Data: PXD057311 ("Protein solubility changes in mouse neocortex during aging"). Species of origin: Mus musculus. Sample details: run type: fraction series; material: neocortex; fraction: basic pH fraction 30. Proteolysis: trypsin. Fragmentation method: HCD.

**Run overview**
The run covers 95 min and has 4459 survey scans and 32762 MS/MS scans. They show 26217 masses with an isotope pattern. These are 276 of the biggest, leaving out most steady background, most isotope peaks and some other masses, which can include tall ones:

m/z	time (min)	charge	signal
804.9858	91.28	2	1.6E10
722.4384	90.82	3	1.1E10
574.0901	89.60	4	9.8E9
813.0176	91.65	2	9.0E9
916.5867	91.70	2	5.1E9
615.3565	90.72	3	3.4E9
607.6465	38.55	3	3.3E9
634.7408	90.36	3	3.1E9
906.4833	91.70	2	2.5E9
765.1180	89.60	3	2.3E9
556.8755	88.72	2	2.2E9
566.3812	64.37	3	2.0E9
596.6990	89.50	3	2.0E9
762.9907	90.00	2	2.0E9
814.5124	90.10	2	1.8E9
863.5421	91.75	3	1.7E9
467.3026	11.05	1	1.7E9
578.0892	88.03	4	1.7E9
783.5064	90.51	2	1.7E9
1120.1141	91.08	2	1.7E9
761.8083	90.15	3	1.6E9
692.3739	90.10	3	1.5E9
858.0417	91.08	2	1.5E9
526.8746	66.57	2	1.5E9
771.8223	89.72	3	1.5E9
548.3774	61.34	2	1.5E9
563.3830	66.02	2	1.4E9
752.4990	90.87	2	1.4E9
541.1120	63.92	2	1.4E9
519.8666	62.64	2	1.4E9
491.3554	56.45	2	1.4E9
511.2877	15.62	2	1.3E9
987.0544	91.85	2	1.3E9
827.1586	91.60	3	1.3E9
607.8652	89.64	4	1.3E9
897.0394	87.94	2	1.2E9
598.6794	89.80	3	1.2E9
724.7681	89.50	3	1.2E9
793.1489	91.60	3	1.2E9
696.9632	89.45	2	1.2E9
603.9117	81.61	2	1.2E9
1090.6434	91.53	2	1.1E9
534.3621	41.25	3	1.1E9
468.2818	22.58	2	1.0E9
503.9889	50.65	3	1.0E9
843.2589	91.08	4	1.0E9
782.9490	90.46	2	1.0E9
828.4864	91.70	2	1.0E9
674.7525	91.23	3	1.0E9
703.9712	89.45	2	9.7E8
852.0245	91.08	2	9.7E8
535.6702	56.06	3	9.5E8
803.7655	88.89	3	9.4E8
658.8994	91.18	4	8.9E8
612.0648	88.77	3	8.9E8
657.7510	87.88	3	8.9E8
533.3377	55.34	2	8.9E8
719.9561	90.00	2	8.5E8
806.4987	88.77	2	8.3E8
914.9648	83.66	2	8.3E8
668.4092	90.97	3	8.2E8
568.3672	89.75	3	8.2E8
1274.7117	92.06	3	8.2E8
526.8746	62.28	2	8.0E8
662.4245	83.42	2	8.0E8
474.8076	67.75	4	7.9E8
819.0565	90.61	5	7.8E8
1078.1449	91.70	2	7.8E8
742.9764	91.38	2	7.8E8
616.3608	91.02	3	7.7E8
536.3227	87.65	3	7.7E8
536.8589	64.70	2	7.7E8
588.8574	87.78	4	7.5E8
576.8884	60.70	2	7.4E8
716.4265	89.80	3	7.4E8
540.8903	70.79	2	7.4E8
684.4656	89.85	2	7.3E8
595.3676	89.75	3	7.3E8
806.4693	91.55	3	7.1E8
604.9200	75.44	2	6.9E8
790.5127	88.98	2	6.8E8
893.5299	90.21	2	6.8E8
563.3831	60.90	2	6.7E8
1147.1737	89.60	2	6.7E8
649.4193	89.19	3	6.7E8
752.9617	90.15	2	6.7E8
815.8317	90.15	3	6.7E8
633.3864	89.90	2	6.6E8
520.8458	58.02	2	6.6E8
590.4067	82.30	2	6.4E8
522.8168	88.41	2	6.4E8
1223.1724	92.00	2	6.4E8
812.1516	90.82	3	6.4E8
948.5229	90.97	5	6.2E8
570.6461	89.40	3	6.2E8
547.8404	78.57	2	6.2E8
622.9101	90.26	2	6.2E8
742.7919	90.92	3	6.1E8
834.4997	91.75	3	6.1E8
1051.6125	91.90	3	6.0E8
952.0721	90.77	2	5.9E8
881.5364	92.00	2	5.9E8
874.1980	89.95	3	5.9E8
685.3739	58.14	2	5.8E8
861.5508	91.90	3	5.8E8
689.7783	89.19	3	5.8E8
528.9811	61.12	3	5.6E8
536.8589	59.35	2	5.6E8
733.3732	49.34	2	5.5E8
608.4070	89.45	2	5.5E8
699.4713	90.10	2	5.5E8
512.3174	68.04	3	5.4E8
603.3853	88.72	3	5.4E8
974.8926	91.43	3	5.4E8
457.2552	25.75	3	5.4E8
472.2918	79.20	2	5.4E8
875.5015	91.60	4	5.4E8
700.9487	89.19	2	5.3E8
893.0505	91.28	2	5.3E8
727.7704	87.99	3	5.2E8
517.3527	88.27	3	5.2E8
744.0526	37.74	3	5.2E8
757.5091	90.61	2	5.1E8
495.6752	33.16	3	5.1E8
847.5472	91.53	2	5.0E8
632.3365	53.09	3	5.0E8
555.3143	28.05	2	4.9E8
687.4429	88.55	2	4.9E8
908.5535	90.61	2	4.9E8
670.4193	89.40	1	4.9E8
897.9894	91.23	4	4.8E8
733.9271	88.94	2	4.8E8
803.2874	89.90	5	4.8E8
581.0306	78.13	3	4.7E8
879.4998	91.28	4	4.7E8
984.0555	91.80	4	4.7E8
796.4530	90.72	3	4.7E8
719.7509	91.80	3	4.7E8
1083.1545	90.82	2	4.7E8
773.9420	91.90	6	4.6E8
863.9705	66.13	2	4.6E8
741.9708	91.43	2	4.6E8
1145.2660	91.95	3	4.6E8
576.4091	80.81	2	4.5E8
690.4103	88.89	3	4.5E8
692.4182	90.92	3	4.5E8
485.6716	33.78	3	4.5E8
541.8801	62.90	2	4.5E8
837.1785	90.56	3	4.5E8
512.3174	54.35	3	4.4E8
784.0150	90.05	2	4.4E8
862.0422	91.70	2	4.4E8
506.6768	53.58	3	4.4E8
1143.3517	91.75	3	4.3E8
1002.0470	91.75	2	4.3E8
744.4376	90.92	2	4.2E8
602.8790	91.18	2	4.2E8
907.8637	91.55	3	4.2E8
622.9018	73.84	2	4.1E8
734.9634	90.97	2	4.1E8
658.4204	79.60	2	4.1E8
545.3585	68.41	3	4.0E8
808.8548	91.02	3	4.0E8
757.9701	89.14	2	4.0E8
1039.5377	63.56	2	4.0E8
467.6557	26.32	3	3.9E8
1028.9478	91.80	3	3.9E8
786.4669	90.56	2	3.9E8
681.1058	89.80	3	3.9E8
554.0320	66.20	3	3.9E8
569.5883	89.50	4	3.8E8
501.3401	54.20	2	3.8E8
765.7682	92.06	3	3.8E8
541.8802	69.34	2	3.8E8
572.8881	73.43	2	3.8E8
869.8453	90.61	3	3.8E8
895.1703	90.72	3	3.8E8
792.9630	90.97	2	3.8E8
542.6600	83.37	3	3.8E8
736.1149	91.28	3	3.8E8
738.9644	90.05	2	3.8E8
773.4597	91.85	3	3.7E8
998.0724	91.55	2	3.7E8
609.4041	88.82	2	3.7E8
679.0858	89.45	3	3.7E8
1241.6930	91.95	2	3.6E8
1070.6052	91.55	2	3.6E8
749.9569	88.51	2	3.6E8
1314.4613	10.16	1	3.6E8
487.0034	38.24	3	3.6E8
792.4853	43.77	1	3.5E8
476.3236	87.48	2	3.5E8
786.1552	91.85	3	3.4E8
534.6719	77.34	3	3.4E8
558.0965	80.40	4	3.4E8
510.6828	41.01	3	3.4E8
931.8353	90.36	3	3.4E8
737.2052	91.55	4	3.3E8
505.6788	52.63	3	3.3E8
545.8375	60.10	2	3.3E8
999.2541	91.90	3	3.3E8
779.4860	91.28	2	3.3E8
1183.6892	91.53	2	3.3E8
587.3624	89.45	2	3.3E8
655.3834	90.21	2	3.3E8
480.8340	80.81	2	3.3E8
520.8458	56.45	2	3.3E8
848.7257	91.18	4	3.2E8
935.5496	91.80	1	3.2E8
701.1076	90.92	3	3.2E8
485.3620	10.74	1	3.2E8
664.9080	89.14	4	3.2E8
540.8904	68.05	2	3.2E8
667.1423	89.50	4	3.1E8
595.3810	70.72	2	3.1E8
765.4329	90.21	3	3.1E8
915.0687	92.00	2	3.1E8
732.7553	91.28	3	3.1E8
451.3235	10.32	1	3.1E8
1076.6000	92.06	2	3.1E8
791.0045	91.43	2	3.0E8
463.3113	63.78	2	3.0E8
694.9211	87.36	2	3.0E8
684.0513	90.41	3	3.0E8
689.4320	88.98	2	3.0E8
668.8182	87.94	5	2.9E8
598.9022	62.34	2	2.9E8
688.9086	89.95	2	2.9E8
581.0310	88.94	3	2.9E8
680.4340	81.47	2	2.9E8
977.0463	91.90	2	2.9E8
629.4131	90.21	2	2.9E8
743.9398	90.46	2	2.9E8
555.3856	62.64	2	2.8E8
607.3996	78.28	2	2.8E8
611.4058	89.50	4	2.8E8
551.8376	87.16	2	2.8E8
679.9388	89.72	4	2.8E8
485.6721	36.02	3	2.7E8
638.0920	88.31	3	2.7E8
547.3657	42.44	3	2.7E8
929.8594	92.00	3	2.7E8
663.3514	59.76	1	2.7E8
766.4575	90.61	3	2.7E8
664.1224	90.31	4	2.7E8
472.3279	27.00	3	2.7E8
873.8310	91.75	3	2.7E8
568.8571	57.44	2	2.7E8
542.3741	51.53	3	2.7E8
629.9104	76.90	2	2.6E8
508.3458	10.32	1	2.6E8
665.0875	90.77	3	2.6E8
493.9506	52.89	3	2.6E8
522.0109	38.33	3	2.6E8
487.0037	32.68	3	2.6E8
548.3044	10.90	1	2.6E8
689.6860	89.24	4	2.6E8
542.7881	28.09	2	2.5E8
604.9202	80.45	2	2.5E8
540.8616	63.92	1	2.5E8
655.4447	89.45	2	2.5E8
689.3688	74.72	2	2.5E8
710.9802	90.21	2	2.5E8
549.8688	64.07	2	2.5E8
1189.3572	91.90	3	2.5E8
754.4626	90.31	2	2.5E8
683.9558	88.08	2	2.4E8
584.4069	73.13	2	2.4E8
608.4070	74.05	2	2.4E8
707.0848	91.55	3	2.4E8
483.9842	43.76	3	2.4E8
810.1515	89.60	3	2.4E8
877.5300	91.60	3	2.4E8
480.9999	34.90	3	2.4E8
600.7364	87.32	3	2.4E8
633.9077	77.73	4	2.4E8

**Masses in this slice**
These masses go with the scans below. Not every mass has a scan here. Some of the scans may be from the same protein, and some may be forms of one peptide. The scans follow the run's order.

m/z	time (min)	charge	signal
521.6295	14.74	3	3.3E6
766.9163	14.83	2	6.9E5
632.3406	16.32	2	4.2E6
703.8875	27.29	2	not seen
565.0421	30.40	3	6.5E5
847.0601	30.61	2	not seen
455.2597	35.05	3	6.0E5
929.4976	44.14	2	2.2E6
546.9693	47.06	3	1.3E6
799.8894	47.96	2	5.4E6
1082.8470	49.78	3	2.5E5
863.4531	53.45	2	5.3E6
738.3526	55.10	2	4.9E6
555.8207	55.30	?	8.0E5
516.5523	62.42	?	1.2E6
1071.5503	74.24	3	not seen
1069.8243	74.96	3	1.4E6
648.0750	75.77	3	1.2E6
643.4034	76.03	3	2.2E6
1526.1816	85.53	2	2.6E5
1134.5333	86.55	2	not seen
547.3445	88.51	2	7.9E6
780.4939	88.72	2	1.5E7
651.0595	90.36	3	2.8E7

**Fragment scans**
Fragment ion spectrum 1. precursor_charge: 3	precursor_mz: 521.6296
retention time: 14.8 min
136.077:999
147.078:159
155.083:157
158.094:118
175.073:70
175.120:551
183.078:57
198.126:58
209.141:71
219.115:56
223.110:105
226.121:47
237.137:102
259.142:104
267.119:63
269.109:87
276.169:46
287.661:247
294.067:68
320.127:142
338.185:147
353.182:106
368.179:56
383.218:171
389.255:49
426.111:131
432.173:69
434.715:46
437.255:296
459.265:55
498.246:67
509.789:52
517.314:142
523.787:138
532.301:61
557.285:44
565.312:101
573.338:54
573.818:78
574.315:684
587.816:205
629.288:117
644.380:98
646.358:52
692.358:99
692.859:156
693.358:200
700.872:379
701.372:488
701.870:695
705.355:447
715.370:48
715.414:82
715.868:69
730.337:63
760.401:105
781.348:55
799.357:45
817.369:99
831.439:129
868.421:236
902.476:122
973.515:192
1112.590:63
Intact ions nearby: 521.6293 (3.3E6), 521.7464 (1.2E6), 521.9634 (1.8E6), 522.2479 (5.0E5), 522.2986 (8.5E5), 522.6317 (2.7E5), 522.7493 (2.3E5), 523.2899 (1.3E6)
Annotation: y1-NH3 at 158.094, y1 at 175.120, y2-NH3 at 259.142, y2 at 276.169, y3 at 389.255, b6++ at 459.265, y4 at 517.314, b7++ at 523.787, y10++ at 565.312, b2-NH3 at 573.338, b8++ at 587.816, b3-NH3 at 644.380, y5 at 646.358, b4-NH3 at 715.414, y6 at 760.401, y7 at 831.439, y8 at 902.476, y9 at 973.515, y10-NH3 at 1112.590
Leading candidate: [+304.2071]-ERAAANEQLTR [99%]

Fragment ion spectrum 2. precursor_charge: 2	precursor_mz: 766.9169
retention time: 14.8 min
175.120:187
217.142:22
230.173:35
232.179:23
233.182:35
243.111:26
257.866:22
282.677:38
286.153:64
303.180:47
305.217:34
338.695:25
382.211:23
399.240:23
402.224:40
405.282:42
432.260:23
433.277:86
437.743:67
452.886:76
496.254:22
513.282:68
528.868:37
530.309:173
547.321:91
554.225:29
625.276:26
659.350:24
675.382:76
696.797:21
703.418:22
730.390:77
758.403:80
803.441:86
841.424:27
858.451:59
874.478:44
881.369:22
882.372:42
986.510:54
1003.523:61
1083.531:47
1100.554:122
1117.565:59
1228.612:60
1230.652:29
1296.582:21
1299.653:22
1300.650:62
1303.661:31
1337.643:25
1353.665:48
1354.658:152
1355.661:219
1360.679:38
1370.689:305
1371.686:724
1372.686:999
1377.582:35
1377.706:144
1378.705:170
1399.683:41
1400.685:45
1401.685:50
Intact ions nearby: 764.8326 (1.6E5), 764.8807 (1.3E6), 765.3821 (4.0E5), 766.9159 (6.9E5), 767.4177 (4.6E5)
Annotation: y1 at 175.120, y2-NH3 at 286.153, y2 at 303.180, intact tag at 305.217, y3-NH3 at 399.240, a1 at 405.282, b1 at 433.277, y4-NH3 at 513.282, y4 at 530.309, b2 at 547.321, y5 at 659.350, b3 at 675.382, y6 at 730.390, prec-NH3++ at 758.403, b4 at 803.441, y7-NH3 at 841.424, y7 at 858.451, b5 at 874.478, y8 at 986.510, b6 at 1003.523, y9-NH3 at 1083.531, y9 at 1100.554, b7 at 1117.565, b8 at 1230.652
Leading candidate: [+304.2071]-QNQQAENLQR [99%]

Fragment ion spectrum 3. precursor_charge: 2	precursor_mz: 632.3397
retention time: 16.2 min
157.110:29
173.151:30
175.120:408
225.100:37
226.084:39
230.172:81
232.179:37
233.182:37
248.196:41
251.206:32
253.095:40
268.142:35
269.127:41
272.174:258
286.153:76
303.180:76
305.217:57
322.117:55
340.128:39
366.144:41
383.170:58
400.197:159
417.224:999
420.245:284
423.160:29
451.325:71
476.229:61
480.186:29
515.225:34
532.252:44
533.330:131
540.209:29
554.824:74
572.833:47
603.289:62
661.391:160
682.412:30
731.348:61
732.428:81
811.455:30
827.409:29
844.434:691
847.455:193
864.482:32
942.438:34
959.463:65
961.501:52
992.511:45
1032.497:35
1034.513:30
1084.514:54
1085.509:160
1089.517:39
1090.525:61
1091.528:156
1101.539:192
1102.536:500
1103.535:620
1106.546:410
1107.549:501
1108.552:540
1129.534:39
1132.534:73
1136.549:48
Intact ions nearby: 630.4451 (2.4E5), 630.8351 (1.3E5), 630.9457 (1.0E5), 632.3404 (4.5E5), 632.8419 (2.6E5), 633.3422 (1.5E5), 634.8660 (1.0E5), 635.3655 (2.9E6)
Annotation: y1-H2O at 157.110, y1 at 175.120, y2-NH3 at 286.153, y2 at 303.180, intact tag at 305.217, y3-NH3 at 400.197, y3 at 417.224, b1 at 420.245, y4-NH3 at 515.225, y4 at 532.252, b2 at 533.330, y5 at 603.289, b3 at 661.391, y6 at 731.348, b4 at 732.428, y7-NH3 at 827.409, y7 at 844.434, b5 at 847.455, b6 at 961.501
Leading candidate: [+304.2071]-DLQADNQR [99%]

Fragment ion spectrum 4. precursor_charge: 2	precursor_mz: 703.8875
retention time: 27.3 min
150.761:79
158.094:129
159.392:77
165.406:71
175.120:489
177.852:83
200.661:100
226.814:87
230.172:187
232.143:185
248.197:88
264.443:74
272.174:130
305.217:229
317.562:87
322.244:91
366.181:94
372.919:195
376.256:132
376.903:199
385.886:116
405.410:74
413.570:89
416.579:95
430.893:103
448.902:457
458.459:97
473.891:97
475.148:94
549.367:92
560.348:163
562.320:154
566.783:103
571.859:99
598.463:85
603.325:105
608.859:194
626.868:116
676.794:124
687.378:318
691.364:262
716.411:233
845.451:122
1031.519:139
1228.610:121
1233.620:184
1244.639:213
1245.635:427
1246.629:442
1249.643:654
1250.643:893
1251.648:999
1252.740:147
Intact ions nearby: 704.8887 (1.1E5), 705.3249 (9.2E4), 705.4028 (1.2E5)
Annotation: y1-NH3 at 158.094, y1 at 175.120, intact tag at 305.217, b1 at 376.256, b3 at 562.320, y5 at 603.325, b4 at 691.364, y6 at 716.411, y7 at 845.451, y9 at 1031.519
Leading candidate: [+304.2071]-AGEEITQAQR [99%]

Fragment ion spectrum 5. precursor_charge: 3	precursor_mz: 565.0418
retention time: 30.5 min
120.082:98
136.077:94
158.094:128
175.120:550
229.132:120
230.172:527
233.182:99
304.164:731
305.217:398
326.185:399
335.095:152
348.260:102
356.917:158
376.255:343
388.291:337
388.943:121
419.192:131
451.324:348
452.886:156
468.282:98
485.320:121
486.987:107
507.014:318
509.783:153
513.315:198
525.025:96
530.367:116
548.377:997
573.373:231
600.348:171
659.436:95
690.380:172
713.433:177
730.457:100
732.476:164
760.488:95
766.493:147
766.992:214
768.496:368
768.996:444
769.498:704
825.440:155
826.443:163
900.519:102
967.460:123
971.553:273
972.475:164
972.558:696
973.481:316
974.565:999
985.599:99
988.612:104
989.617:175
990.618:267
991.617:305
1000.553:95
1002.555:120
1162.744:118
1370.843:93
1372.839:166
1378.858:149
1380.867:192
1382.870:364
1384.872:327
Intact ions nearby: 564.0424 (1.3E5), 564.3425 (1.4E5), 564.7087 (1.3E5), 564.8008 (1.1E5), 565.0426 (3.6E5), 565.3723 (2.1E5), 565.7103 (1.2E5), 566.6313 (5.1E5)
Annotation: intact tag at 305.217, a1 at 348.260, b1 at 376.255, y1 at 451.324, a2 at 485.320, b2 at 513.315, y2-H2O at 530.367, y2 at 548.377, b5++ at 573.373, b3 at 600.348, y6++ at 659.436, b4 at 713.433
Leading candidate: [+304.2071]-AHSLK[+304.2071]PK[+304.2071] [99%]

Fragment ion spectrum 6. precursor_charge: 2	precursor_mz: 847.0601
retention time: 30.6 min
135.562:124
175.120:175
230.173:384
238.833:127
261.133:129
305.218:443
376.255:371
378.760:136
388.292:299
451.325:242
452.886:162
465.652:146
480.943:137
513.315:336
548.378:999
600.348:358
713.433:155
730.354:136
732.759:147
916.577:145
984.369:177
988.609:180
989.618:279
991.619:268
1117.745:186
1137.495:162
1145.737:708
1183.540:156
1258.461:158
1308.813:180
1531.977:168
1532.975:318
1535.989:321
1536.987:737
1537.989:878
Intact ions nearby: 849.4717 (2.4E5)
The same neutral mass as scan 5, at another charge and at about the same time. Recurring here: scan 5's b1, b2, b3, b4, y1 and y2.
Annotation: intact tag at 305.218, b1 at 376.255, y1 at 451.325, b2 at 513.315, y2 at 548.378, b3 at 600.348, b4 at 713.433, a5 at 1117.745, b5 at 1145.737
Leading candidate: [+304.2071]-AHSLK[+304.2071]PK[+304.2071] [99%]

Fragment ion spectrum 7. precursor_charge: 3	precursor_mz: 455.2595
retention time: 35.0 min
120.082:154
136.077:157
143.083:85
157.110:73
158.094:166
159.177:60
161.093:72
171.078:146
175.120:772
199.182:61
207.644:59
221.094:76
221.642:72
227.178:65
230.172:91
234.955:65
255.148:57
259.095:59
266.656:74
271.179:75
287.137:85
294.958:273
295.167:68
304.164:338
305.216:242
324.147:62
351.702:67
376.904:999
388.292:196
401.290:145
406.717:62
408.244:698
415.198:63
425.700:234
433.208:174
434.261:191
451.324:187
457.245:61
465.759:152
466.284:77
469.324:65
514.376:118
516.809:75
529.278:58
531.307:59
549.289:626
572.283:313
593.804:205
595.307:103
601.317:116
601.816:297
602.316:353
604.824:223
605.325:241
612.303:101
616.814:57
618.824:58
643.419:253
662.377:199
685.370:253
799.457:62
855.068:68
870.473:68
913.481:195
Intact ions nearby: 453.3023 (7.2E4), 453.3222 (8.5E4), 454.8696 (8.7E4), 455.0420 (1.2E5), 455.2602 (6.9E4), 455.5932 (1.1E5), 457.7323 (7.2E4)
Annotation: y1-H2O at 157.110, y1-NH3 at 158.094, y1 at 175.120, LI-CO internal at 199.182, LI internal at 227.178, EE internal at 259.095, y2-NH3 at 287.137, y2 at 304.164, intact tag at 305.216, y5++ at 351.702, y6++ at 408.244, y3-H2O at 415.198, y3 at 433.208, b1 at 434.261, y7-NH3++ at 457.245, y7++ at 465.759, b5++ at 466.284, b2 at 549.289, y4-NH3 at 572.283, b3 at 662.377, y5-NH3 at 685.370, y7-NH3 at 913.481
Leading candidate: [+304.2071]-EDLIREER [99%]

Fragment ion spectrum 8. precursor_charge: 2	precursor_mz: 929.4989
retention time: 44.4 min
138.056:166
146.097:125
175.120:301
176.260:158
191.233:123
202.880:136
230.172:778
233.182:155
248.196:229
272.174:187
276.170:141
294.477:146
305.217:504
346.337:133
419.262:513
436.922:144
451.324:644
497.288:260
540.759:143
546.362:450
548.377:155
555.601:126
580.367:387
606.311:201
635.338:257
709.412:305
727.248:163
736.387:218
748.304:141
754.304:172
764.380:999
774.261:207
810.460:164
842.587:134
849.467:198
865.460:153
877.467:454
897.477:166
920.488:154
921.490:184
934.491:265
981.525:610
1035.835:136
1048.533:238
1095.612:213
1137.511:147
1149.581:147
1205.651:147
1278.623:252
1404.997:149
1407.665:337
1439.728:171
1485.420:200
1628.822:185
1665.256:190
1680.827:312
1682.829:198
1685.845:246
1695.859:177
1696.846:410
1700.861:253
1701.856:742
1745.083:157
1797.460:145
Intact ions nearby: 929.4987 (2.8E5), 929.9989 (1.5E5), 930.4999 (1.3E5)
Annotation: intact tag at 305.217, b1 at 419.262, y1 at 451.324, y2 at 580.367, b3 at 635.338, y3 at 709.412, a4 at 736.387, b4 at 764.380, y4 at 810.460, a5 at 849.467, b5 at 877.467, prec-H2O++ at 920.488, b6 at 934.491, y6 at 981.525, b7 at 1048.533, b8 at 1149.581, y8-H2O at 1205.651, b9 at 1278.623, b10 at 1407.665, y10 at 1439.728
Leading candidate: [+304.2071]-NSEELGNTEEK[+304.2071] [99%]

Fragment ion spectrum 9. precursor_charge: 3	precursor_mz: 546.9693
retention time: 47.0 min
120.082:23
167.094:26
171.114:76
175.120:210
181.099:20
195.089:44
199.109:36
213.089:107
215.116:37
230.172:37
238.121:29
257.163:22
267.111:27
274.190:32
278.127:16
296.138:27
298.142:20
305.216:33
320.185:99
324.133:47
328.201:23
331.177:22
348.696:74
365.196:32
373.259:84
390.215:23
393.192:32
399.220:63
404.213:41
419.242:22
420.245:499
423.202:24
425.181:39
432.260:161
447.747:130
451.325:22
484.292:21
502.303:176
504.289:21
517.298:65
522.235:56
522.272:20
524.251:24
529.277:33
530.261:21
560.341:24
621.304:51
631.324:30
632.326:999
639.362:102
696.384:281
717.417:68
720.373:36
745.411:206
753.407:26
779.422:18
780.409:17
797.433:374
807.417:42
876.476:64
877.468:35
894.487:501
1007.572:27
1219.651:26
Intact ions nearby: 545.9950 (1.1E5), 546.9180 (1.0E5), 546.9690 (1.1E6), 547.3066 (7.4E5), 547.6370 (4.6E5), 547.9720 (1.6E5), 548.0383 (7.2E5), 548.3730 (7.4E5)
Annotation: GH-CO internal at 167.094, PT-CO internal at 171.114, y1 at 175.120, PT-H2O internal at 181.099, GH internal at 195.089, PT internal at 199.109, PD internal at 213.089, y2-NH3 at 257.163, HE internal at 267.111, y2 at 274.190, TGH-H2O internal at 278.127, TGH internal at 296.138, intact tag at 305.216, y5++ at 320.185, GHE internal at 324.133, y6++ at 348.696, y3 at 373.259, y7-H2O++ at 390.215, PTGH internal at 393.192, y7++ at 399.220, b1 at 420.245, GHEV internal at 423.202, TGHE internal at 425.181, y8++ at 447.747, y4-H2O at 484.292, y4 at 502.303, y9++ at 504.289, b2 at 517.298, PTGHE internal at 522.235, PTGHEV internal at 621.304, b3 at 632.326, y5 at 639.362, y6 at 696.384, a4 at 717.417, b4 at 745.411, y7-H2O at 779.422, y7-NH3 at 780.409, y7 at 797.433, y8-H2O at 876.476, y8-NH3 at 877.468, y8 at 894.487, y9 at 1007.572, y11 at 1219.651
Leading candidate: [+304.2071]-DPDLPTGHEVVR [99%]

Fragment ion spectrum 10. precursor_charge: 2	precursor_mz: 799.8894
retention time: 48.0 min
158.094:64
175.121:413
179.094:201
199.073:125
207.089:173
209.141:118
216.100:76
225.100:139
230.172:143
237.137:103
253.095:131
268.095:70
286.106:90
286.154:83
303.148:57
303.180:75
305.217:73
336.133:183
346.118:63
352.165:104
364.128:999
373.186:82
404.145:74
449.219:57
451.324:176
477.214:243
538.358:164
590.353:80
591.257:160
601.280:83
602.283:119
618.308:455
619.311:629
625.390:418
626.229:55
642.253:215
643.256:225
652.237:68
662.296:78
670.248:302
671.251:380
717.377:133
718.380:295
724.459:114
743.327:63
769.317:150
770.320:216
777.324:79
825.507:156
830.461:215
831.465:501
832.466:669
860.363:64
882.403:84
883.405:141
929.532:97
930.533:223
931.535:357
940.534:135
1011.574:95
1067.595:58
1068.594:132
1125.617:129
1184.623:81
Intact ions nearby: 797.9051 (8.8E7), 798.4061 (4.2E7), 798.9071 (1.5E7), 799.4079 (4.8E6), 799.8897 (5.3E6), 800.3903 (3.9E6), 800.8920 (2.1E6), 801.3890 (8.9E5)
Annotation: y1-NH3 at 158.094, y1 at 175.121, b2-H2O at 199.073, b3-H2O at 286.106, y2-NH3 at 286.154, y2 at 303.180, DHV internal at 352.165, y3-NH3 at 373.186, SSND internal at 404.145, y5-NH3 at 601.280, y5 at 618.308, a6 at 642.253, b6-H2O at 652.237, b6 at 670.248, y6 at 717.377, b7 at 769.317, y7 at 830.461, b8 at 882.403, y8 at 929.532
Leading candidate: [+42.0106]-SSSNDHVLVPMSQR [90%]

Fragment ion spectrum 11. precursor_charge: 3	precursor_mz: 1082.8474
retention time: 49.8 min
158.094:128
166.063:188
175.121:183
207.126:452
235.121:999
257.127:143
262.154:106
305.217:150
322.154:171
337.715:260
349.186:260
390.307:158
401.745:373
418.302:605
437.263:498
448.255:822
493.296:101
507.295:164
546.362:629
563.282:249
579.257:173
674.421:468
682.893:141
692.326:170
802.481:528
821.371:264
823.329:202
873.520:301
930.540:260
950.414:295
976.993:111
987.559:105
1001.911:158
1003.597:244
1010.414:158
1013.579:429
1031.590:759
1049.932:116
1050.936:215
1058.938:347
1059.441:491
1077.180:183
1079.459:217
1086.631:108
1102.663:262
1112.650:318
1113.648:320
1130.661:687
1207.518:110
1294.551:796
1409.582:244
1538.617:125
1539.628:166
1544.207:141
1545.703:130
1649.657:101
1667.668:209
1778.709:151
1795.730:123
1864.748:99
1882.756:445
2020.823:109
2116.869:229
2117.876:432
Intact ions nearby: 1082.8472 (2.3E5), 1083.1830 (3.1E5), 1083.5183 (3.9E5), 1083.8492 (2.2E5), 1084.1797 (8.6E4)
Annotation: y1-NH3 at 158.094, y1 at 175.121, PH-CO internal at 207.126, PH internal at 235.121, QQ internal at 257.127, y2 at 262.154, intact tag at 305.217, PHS internal at 322.154, y3 at 349.186, a1 at 390.307, b1 at 418.302, y4 at 448.255, b2 at 546.362, y5 at 563.282, PHSQE internal at 579.257, b3 at 674.421, b10++ at 682.893, y6 at 692.326, b4 at 802.481, y7 at 821.371, b5 at 873.520, b6 at 930.540, y8 at 950.414, b15++ at 976.993, a7 at 1003.597, y17++ at 1010.414, b7-H2O at 1013.579, b7 at 1031.590, y18-H2O++ at 1049.932, y18++ at 1058.938, y18++ iso1 at 1059.441, prec-NH3+++ at 1077.180, y9 at 1079.459, a8 at 1102.663, b8-H2O at 1112.650, b8-H2O iso1 at 1113.648, b8 at 1130.661, y10 at 1207.518, y11 at 1294.551, y12 at 1409.582, y13 at 1538.617, y13 iso1 at 1539.628, y14-H2O at 1649.657, y14 at 1667.668, y15-NH3 at 1778.709, y15 at 1795.730, y16-H2O at 1864.748, y16 at 1882.756, y18 at 2116.869, y18 iso1 at 2117.876
Leading candidate: [+304.2071]-IQQQAGTVPHSQEEDSQEEEEDVSSR [99%]

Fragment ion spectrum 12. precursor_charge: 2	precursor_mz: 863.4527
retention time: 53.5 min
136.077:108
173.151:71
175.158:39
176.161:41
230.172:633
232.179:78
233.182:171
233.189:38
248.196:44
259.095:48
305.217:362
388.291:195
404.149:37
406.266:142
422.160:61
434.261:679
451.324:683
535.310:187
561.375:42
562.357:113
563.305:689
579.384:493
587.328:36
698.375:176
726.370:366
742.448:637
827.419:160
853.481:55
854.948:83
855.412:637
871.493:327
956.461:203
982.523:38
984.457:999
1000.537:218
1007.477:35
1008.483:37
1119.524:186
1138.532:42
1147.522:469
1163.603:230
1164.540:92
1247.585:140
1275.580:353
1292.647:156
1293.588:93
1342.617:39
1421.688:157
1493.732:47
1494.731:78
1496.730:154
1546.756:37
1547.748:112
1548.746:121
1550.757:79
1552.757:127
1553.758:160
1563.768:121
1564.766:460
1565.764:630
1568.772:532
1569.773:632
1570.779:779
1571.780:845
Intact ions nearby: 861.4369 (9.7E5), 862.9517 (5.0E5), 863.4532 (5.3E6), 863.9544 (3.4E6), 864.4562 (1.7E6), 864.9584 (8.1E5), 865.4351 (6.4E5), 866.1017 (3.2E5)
Annotation: imm Y at 136.077, EE internal at 259.095, intact tag at 305.217, EYE-H2O internal at 404.149, a1 at 406.266, EYE internal at 422.160, b1 at 434.261, y1 at 451.324, a2 at 535.310, y2-H2O at 561.375, y2-NH3 at 562.357, b2 at 563.305, y2 at 579.384, a3 at 698.375, b3 at 726.370, y3 at 742.448, a4 at 827.419, y4-H2O at 853.481, b4 at 855.412, y4 at 871.493, a5 at 956.461, y5-H2O at 982.523, b5 at 984.457, y5 at 1000.537, a6 at 1119.524, b6 at 1147.522, y6 at 1163.603, a7 at 1247.585, b7 at 1275.580, y7 at 1292.647
Leading candidate: [+304.2071]-EEYEEYQK[+304.2071] [99%]

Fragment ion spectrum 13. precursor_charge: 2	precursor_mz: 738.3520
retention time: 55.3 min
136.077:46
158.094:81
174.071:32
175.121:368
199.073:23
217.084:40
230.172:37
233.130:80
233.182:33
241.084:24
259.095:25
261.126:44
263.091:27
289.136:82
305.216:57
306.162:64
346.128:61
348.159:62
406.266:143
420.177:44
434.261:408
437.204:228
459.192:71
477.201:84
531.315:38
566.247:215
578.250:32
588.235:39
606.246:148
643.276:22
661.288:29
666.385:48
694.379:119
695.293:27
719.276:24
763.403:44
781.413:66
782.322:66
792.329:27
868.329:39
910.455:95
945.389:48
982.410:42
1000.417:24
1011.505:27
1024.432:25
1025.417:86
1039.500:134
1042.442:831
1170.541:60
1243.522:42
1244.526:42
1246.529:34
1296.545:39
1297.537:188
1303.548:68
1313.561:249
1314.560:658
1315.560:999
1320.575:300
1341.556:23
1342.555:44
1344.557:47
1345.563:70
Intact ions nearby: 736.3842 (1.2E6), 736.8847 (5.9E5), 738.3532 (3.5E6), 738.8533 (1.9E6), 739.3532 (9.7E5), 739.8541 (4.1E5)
Annotation: imm Y at 136.077, y1-NH3 at 158.094, y1 at 175.121, SE-H2O internal at 199.073, SE internal at 217.084, PY-CO internal at 233.130, EE-H2O internal at 241.084, EE internal at 259.095, PY internal at 261.126, MM internal at 263.091, y2-NH3 at 289.136, intact tag at 305.216, y2 at 306.162, SEE internal at 346.128, PYS internal at 348.159, a1 at 406.266, y3-NH3 at 420.177, b1 at 434.261, y3 at 437.204, PYSE internal at 477.201, b2 at 531.315, y4 at 566.247, PYSEE internal at 606.246, a3 at 666.385, b3 at 694.379, y5 at 695.293, b4-H2O at 763.403, b4 at 781.413, y6 at 782.322, b5 at 910.455, y7 at 945.389, a6 at 1011.505, y8-H2O at 1024.432, y8-NH3 at 1025.417, b6 at 1039.500, y8 at 1042.442, b7 at 1170.541
Leading candidate: [+304.2071]-EPYSEEMMR [99%]

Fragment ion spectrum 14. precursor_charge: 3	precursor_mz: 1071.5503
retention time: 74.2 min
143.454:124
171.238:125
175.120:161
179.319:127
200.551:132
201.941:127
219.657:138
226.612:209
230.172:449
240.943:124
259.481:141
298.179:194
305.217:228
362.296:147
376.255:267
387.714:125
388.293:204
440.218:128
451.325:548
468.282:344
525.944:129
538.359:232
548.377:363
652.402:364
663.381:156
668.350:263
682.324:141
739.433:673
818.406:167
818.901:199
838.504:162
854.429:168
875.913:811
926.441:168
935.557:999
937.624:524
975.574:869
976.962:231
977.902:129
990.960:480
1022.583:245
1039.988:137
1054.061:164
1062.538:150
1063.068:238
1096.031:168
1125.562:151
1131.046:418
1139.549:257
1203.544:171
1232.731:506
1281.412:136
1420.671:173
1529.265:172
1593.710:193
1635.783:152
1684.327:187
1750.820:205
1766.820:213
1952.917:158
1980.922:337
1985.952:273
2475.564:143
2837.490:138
Annotation: PLS internal at 298.179, intact tag at 305.217, y1 at 451.325, y6++ at 468.282, y2 at 538.359, y3 at 652.402, y4 at 739.433, b11++ at 818.406, b11++ iso1 at 818.901, y5 at 838.504, b12++ at 875.913, b13++ at 926.441, y6 at 935.557, b14++ at 990.960, y7 at 1022.583, b16++ at 1096.031, b17-NH3++ at 1131.046, b17++ at 1139.549, y9 at 1232.731, b11 at 1635.783, b12 at 1750.820, a14 at 1952.917, b14 at 1980.922
Leading candidate: [+304.2071]-TEEDRENTQIDDTEPLSPVSNSK[+304.2071] [99%]

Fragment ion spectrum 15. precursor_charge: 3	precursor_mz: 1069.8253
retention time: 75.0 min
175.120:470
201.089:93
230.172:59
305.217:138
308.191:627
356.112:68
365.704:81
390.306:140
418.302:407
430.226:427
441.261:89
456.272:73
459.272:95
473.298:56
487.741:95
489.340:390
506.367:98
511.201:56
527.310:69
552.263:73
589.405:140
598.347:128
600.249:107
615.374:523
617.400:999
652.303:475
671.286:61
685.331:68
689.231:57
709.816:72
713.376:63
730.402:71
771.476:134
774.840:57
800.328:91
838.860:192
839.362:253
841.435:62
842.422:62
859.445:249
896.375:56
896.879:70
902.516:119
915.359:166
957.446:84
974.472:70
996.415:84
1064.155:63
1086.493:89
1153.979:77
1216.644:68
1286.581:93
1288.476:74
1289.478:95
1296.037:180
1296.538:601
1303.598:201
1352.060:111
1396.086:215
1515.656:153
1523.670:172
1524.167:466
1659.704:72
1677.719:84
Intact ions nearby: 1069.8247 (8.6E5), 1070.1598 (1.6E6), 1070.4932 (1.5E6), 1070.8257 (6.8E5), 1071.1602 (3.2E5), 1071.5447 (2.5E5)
Annotation: y1 at 175.120, AE internal at 201.089, intact tag at 305.217, y6++ at 308.191, y7++ at 365.704, a1 at 390.306, b1 at 418.302, y8++ at 430.226, y4-NH3 at 456.272, y4 at 473.298, y9++ at 487.741, b2 at 489.340, y5-NH3 at 527.310, y10++ at 552.263, a3 at 589.405, y6-NH3 at 598.347, y6 at 615.374, b3 at 617.400, y12++ at 652.303, y13++ at 709.816, y7-NH3 at 713.376, y7 at 730.402, b5 at 771.476, y15++ at 838.860, y15++ iso1 at 839.362, y8-H2O at 841.435, y8-NH3 at 842.422, y8 at 859.445, y16++ at 896.375, y16++ iso1 at 896.879, b6 at 902.516, y9-NH3 at 957.446, y9 at 974.472, y18++ at 996.415, prec-NH3+++ at 1064.155, y10-NH3 at 1086.493, b10 at 1216.644, y12-NH3 at 1286.581, y25++ at 1296.037, y12 at 1303.598
Leading candidate: [+304.2071]-LAQPGMGGAEAEDEEDAEEDEDAAAARR [99%]

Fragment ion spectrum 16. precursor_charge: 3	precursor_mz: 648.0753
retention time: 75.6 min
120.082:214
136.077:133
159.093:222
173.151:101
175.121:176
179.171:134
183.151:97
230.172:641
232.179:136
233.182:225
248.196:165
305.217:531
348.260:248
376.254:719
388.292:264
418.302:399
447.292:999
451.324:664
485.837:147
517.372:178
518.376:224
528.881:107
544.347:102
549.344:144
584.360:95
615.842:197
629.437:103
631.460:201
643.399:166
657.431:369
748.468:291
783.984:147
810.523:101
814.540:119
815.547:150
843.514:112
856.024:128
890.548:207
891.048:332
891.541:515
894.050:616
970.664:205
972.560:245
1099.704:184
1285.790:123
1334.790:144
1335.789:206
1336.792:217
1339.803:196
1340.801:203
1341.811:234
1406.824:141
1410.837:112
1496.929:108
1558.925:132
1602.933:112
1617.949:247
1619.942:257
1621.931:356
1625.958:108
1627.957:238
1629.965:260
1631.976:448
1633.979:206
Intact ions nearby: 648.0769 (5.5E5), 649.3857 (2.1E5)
Annotation: imm W at 159.093, intact tag at 305.217, a1 at 348.260, b1 at 376.254, b2 at 447.292, y1 at 451.324, y3++ at 485.837, b3 at 544.347, a4 at 629.437, y5++ at 643.399, b4 at 657.431, y7++ at 748.468, y8++ at 783.984, b5 at 843.514, y3 at 970.664, b6 at 972.560, y4 at 1099.704, y5 at 1285.790
Leading candidate: [+304.2071]-AAPLWESK[+304.2071]K[+304.2071] [99%]

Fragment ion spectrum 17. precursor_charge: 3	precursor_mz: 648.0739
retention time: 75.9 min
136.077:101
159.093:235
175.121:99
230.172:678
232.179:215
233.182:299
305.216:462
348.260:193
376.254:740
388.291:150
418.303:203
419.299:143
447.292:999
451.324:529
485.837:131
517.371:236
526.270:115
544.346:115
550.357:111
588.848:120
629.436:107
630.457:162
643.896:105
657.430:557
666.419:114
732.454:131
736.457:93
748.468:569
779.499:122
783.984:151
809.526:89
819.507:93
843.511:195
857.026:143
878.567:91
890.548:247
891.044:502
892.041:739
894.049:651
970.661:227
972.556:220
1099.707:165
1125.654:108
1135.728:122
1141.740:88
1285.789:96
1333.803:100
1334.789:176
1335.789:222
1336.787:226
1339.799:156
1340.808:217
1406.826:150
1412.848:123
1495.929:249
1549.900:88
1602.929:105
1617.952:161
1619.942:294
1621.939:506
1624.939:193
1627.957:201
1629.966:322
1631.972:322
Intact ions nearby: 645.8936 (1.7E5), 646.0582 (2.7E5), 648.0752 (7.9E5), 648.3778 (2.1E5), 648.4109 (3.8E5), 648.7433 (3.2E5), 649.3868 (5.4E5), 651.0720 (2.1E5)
The same precursor as scan 16 and at about the same time. Shared peaks include scan 16's b6, y1, y3, y3++, y4, y5, y7++ and y8++.
Annotation: imm W at 159.093, intact tag at 305.216, a1 at 348.260, b1 at 376.254, a2 at 419.299, b2 at 447.292, y1 at 451.324, y3++ at 485.837, PLWE internal at 526.270, b3 at 544.346, y4++ at 550.357, a4 at 629.436, b4 at 657.430, y7++ at 748.468, y8++ at 783.984, b5 at 843.511, y3 at 970.661, b6 at 972.556, y4 at 1099.707, y5 at 1285.789, y7 at 1495.929
Leading candidate: [+304.2071]-AAPLWESK[+304.2071]K[+304.2071] [99%]

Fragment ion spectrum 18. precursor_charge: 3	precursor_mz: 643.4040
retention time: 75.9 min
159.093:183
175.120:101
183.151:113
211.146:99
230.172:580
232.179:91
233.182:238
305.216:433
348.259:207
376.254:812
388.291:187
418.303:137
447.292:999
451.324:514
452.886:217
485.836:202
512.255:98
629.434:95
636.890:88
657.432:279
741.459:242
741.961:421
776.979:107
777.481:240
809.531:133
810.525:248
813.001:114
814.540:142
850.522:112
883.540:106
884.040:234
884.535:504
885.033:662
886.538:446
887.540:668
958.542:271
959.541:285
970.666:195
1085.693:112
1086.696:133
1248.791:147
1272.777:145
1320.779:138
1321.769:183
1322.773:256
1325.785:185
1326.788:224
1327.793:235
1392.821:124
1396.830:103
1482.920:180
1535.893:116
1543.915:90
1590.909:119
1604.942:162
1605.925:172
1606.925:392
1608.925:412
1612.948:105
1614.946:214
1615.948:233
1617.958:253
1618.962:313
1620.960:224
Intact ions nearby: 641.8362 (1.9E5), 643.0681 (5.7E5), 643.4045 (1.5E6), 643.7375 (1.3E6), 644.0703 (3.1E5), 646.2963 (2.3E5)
Annotation: imm W at 159.093, intact tag at 305.216, a1 at 348.259, b1 at 376.254, b2 at 447.292, y1 at 451.324, y3++ at 485.836, PLWD internal at 512.255, a4 at 629.434, b4 at 657.432, y7++ at 741.459, y7++ iso1 at 741.961, y8++ at 776.979, b6 at 958.542, b6 iso1 at 959.541, y3 at 970.666, y4 at 1085.693, y4 iso1 at 1086.696
Leading candidate: [+304.2071]-AAPLWDSK[+304.2071]K[+304.2071] [99%]

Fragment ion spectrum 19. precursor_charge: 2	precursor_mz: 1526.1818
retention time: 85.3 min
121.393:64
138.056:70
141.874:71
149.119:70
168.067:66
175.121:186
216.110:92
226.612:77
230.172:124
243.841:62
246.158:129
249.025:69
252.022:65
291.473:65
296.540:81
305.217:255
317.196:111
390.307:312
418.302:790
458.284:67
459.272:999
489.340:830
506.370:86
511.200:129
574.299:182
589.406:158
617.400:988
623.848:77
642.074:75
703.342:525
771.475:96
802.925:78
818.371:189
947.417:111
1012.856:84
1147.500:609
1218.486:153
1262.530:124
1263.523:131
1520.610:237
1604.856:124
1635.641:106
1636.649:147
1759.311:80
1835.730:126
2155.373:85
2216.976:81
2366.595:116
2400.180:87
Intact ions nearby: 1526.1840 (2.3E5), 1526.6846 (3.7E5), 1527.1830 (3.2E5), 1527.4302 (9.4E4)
Compared with scan 15, this peptide measures about 156.11 Da lighter. Shared peaks include that scan's b1, b2, b3, b5 and y1. Moved by the same mass: scan 15's y4 to 317.196 (y3 here), y6 to 459.272 (y5 here), y7 to 574.299 (y6 here), y8 to 703.342 (y7 here), y9 to 818.371 (y8 here).
Annotation: y1 at 175.121, y2 at 246.158, intact tag at 305.217, y3 at 317.196, a1 at 390.307, b1 at 418.302, y5 at 459.272, b2 at 489.340, y6 at 574.299, a3 at 589.406, b3 at 617.400, y7 at 703.342, b5 at 771.475, y8 at 818.371, y9 at 947.417, y11 at 1147.500, y12 at 1262.530, y12 iso1 at 1263.523, y14 at 1520.610, y15 at 1635.641, y15 iso1 at 1636.649, y17 at 1835.730, b19-NH3 at 2216.976
Leading candidate: [+304.2071]-LAQPGMGGAEAEDEEDAEEDEDAAAAR [99%]

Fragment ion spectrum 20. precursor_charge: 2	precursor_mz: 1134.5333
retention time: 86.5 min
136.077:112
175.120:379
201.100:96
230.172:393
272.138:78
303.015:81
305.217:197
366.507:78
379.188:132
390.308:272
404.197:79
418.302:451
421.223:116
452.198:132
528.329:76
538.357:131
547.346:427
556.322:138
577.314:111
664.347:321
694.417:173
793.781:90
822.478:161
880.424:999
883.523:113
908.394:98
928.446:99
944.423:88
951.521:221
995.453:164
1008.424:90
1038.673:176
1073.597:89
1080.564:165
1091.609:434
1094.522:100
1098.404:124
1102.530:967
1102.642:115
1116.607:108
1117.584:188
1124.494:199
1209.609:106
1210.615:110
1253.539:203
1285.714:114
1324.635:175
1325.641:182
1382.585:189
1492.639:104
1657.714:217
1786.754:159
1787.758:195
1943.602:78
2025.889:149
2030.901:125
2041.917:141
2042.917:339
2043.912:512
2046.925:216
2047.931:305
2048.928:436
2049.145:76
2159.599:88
Annotation: imm Y at 136.077, y1 at 175.120, intact tag at 305.217, a1 at 390.308, b1 at 418.302, y3-CH4SO at 421.223, b2 at 547.346, y5-CH4SO at 577.314, y6-CH4SO at 664.347, b3 at 694.417, b4 at 822.478, y8-CH4SO at 880.424, y8 at 944.423, b5 at 951.521, y9-CH4SO at 995.453, b6 at 1080.564, prec-CH4SO++ at 1102.530, y10-CH4SO at 1124.494, b7 at 1209.609, b7 iso1 at 1210.615, y11-CH4SO at 1253.539, b8 at 1324.635, b8 iso1 at 1325.641, y12-CH4SO at 1382.585, y14-CH4SO at 1657.714, y15-CH4SO at 1786.754, y15-CH4SO iso1 at 1787.758
Leading candidate: [+304.2071]-LEFQEEEDSESGVYM[+15.9949]R [98%]

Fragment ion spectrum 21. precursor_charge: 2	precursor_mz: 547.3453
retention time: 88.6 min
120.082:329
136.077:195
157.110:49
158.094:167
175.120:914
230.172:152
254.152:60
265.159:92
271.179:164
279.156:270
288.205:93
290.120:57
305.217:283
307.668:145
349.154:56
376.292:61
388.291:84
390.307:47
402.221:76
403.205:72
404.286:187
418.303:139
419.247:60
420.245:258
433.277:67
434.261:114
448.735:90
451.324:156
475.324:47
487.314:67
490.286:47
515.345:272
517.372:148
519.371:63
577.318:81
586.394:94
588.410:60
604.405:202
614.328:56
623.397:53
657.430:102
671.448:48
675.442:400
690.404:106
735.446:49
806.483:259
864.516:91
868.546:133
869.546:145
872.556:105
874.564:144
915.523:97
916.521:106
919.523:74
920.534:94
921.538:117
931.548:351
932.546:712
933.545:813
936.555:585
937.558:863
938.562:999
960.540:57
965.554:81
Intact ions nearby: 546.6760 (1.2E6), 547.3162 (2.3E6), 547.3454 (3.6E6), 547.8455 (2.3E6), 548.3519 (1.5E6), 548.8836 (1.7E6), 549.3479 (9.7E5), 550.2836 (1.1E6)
Annotation: y1-H2O at 157.110, y1-NH3 at 158.094, y1 at 175.120, y2-NH3 at 271.179, y2 at 288.205, SAM internal at 290.120, intact tag at 305.217, a1 at 376.292, y3-NH3 at 402.221, LSAM internal at 403.205, b1 at 404.286, y3 at 419.247, y4 at 490.286, b2 at 517.372, y5 at 577.318, b3-H2O at 586.394, b3 at 604.405, b4-H2O at 657.430, b4 at 675.442, y6 at 690.404, b5 at 806.483
Leading candidate: [+304.2071]-VLSAMIR [99%]

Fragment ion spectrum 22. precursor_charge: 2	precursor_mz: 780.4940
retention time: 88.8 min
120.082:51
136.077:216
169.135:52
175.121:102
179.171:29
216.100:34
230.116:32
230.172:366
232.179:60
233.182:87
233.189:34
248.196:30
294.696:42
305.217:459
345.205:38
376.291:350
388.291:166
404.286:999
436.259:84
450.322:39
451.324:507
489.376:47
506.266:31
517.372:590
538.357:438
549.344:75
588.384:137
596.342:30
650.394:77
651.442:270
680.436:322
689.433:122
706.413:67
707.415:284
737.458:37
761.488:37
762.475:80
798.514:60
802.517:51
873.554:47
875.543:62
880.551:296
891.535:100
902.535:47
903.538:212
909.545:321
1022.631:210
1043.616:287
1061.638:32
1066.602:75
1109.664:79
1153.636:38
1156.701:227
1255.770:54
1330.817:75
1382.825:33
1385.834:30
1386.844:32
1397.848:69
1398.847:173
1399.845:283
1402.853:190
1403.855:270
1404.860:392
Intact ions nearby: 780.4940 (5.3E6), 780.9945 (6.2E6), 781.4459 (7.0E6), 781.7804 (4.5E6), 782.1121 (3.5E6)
Annotation: imm Y at 136.077, TQ internal at 230.116, intact tag at 305.217, a1 at 376.291, b1 at 404.286, y1 at 451.324, a2 at 489.376, IYTQ internal at 506.266, b2 at 517.372, y2 at 538.357, y3 at 651.442, b3 at 680.436, y4-H2O at 761.488, y4-NH3 at 762.475, y5 at 880.551, b5-H2O at 891.535, b5 at 909.545, b6 at 1022.631, y6 at 1043.616, b7 at 1109.664, y7 at 1156.701
Leading candidate: [+304.2071]-VIYTQLSK[+304.2071] [99%]

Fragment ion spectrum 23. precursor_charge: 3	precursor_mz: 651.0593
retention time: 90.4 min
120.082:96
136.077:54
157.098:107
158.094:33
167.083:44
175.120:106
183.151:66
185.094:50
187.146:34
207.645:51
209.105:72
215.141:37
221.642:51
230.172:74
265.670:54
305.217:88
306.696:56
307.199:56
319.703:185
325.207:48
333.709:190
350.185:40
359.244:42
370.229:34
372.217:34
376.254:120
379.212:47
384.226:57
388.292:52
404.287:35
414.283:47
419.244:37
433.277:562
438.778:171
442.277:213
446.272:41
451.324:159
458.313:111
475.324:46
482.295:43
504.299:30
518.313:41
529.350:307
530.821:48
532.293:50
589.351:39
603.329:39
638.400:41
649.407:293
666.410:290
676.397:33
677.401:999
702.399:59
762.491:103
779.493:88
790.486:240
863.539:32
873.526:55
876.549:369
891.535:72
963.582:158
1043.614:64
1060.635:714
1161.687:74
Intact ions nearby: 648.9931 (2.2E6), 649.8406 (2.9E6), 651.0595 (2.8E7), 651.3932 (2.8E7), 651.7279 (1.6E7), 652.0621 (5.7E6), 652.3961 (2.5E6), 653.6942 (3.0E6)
Annotation: imm F at 120.082, PS-CO internal at 157.098, y1-NH3 at 158.094, PS-H2O internal at 167.083, y1 at 175.120, PS internal at 185.094, LT-CO internal at 187.146, HA internal at 209.105, LT internal at 215.141, intact tag at 305.217, y6++ at 333.709, y3 at 359.244, b1 at 376.254, HAVA internal at 379.212, PLHA internal at 419.244, b2 at 433.277, y8++ at 438.778, y4 at 458.313, y9++ at 482.295, PLHAV internal at 518.313, y5 at 529.350, y10++ at 530.821, PSPLH internal at 532.293, PLHAVA internal at 589.351, PSPLHA internal at 603.329, a4 at 649.407, y6 at 666.410, b4 at 677.401, a5 at 762.491, y7 at 779.493, b5 at 790.486, a6 at 863.539, b6-H2O at 873.526, y8 at 876.549, b6 at 891.535, y9 at 963.582, y10-NH3 at 1043.614, y10 at 1060.635, y11 at 1161.687
Leading candidate: [+304.2071]-AGPFLTPSPLHAVALR [99%]

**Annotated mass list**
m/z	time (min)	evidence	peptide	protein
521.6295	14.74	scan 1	[+304.2071]-ERAAANEQLTR	Chchd3
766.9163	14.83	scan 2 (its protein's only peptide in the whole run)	[+304.2071]-QNQQAENLQR	Ppan (rests on one peptide)
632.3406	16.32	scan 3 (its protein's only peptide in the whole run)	[+304.2071]-DLQADNQR	Ndel1 (rests on one peptide)
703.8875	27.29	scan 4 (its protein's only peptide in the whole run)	[+304.2071]-AGEEITQAQR	Ncf1 (rests on one peptide)
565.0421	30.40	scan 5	[+304.2071]-AHSLK[+304.2071]PK[+304.2071]	Madd
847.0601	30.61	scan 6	[+304.2071]-AHSLK[+304.2071]PK[+304.2071]	Madd
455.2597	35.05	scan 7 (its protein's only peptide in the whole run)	[+304.2071]-EDLIREER	Snrnp200 (rests on one peptide)
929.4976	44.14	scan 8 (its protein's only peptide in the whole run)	[+304.2071]-NSEELGNTEEK[+304.2071]	Pde1a (rests on one peptide)
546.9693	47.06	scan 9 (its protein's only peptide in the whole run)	[+304.2071]-DPDLPTGHEVVR	Abca7 (rests on one peptide)
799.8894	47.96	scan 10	[+42.0106]-SSSNDHVLVPMSQR	Abcg2
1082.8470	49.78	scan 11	[+304.2071]-IQQQAGTVPHSQEEDSQEEEEDVSSR	Tmem51
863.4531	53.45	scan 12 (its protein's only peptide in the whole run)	[+304.2071]-EEYEEYQK[+304.2071]	Cplx3 (or a close relative) (rests on one peptide)
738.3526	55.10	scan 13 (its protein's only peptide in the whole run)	[+304.2071]-EPYSEEMMR	Tjp1 (rests on one peptide)
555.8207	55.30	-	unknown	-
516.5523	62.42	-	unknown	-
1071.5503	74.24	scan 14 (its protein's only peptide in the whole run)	[+304.2071]-TEEDRENTQIDDTEPLSPVSNSK[+304.2071]	Tp53bp1 (rests on one peptide)
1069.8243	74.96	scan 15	[+304.2071]-LAQPGMGGAEAEDEEDAEEDEDAAAARR	Dact3
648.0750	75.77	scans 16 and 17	[+304.2071]-AAPLWESK[+304.2071]K[+304.2071]	Prkag2
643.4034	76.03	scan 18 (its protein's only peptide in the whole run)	[+304.2071]-AAPLWDSK[+304.2071]K[+304.2071]	Prkag1 (or a close relative) (rests on one peptide)
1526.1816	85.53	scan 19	[+304.2071]-LAQPGMGGAEAEDEEDAEEDEDAAAAR	Dact3
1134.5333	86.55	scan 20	[+304.2071]-LEFQEEEDSESGVYM[+15.9949]R	Prkag2
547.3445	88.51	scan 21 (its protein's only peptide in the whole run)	[+304.2071]-VLSAMIR	Dnph1 (rests on one peptide)
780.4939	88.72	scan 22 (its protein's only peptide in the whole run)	[+304.2071]-VIYTQLSK[+304.2071]	Ikbkb (rests on one peptide)
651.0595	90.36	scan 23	[+304.2071]-AGPFLTPSPLHAVALR	Dact3

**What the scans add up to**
- Scans 15, 19 and 23: 3 peptides of Dapper homolog 3 (Dact3, Q0PHV7). These scans cover residues 47-74 and 210-225 of its 610 residues.
- Scans 16, 17 and 20: 2 peptides of 5'-AMP-activated protein kinase subunit gamma-2 (Prkag2, Q91WG5). These scans cover residues 245-260 and 300-308 of its 566 residues.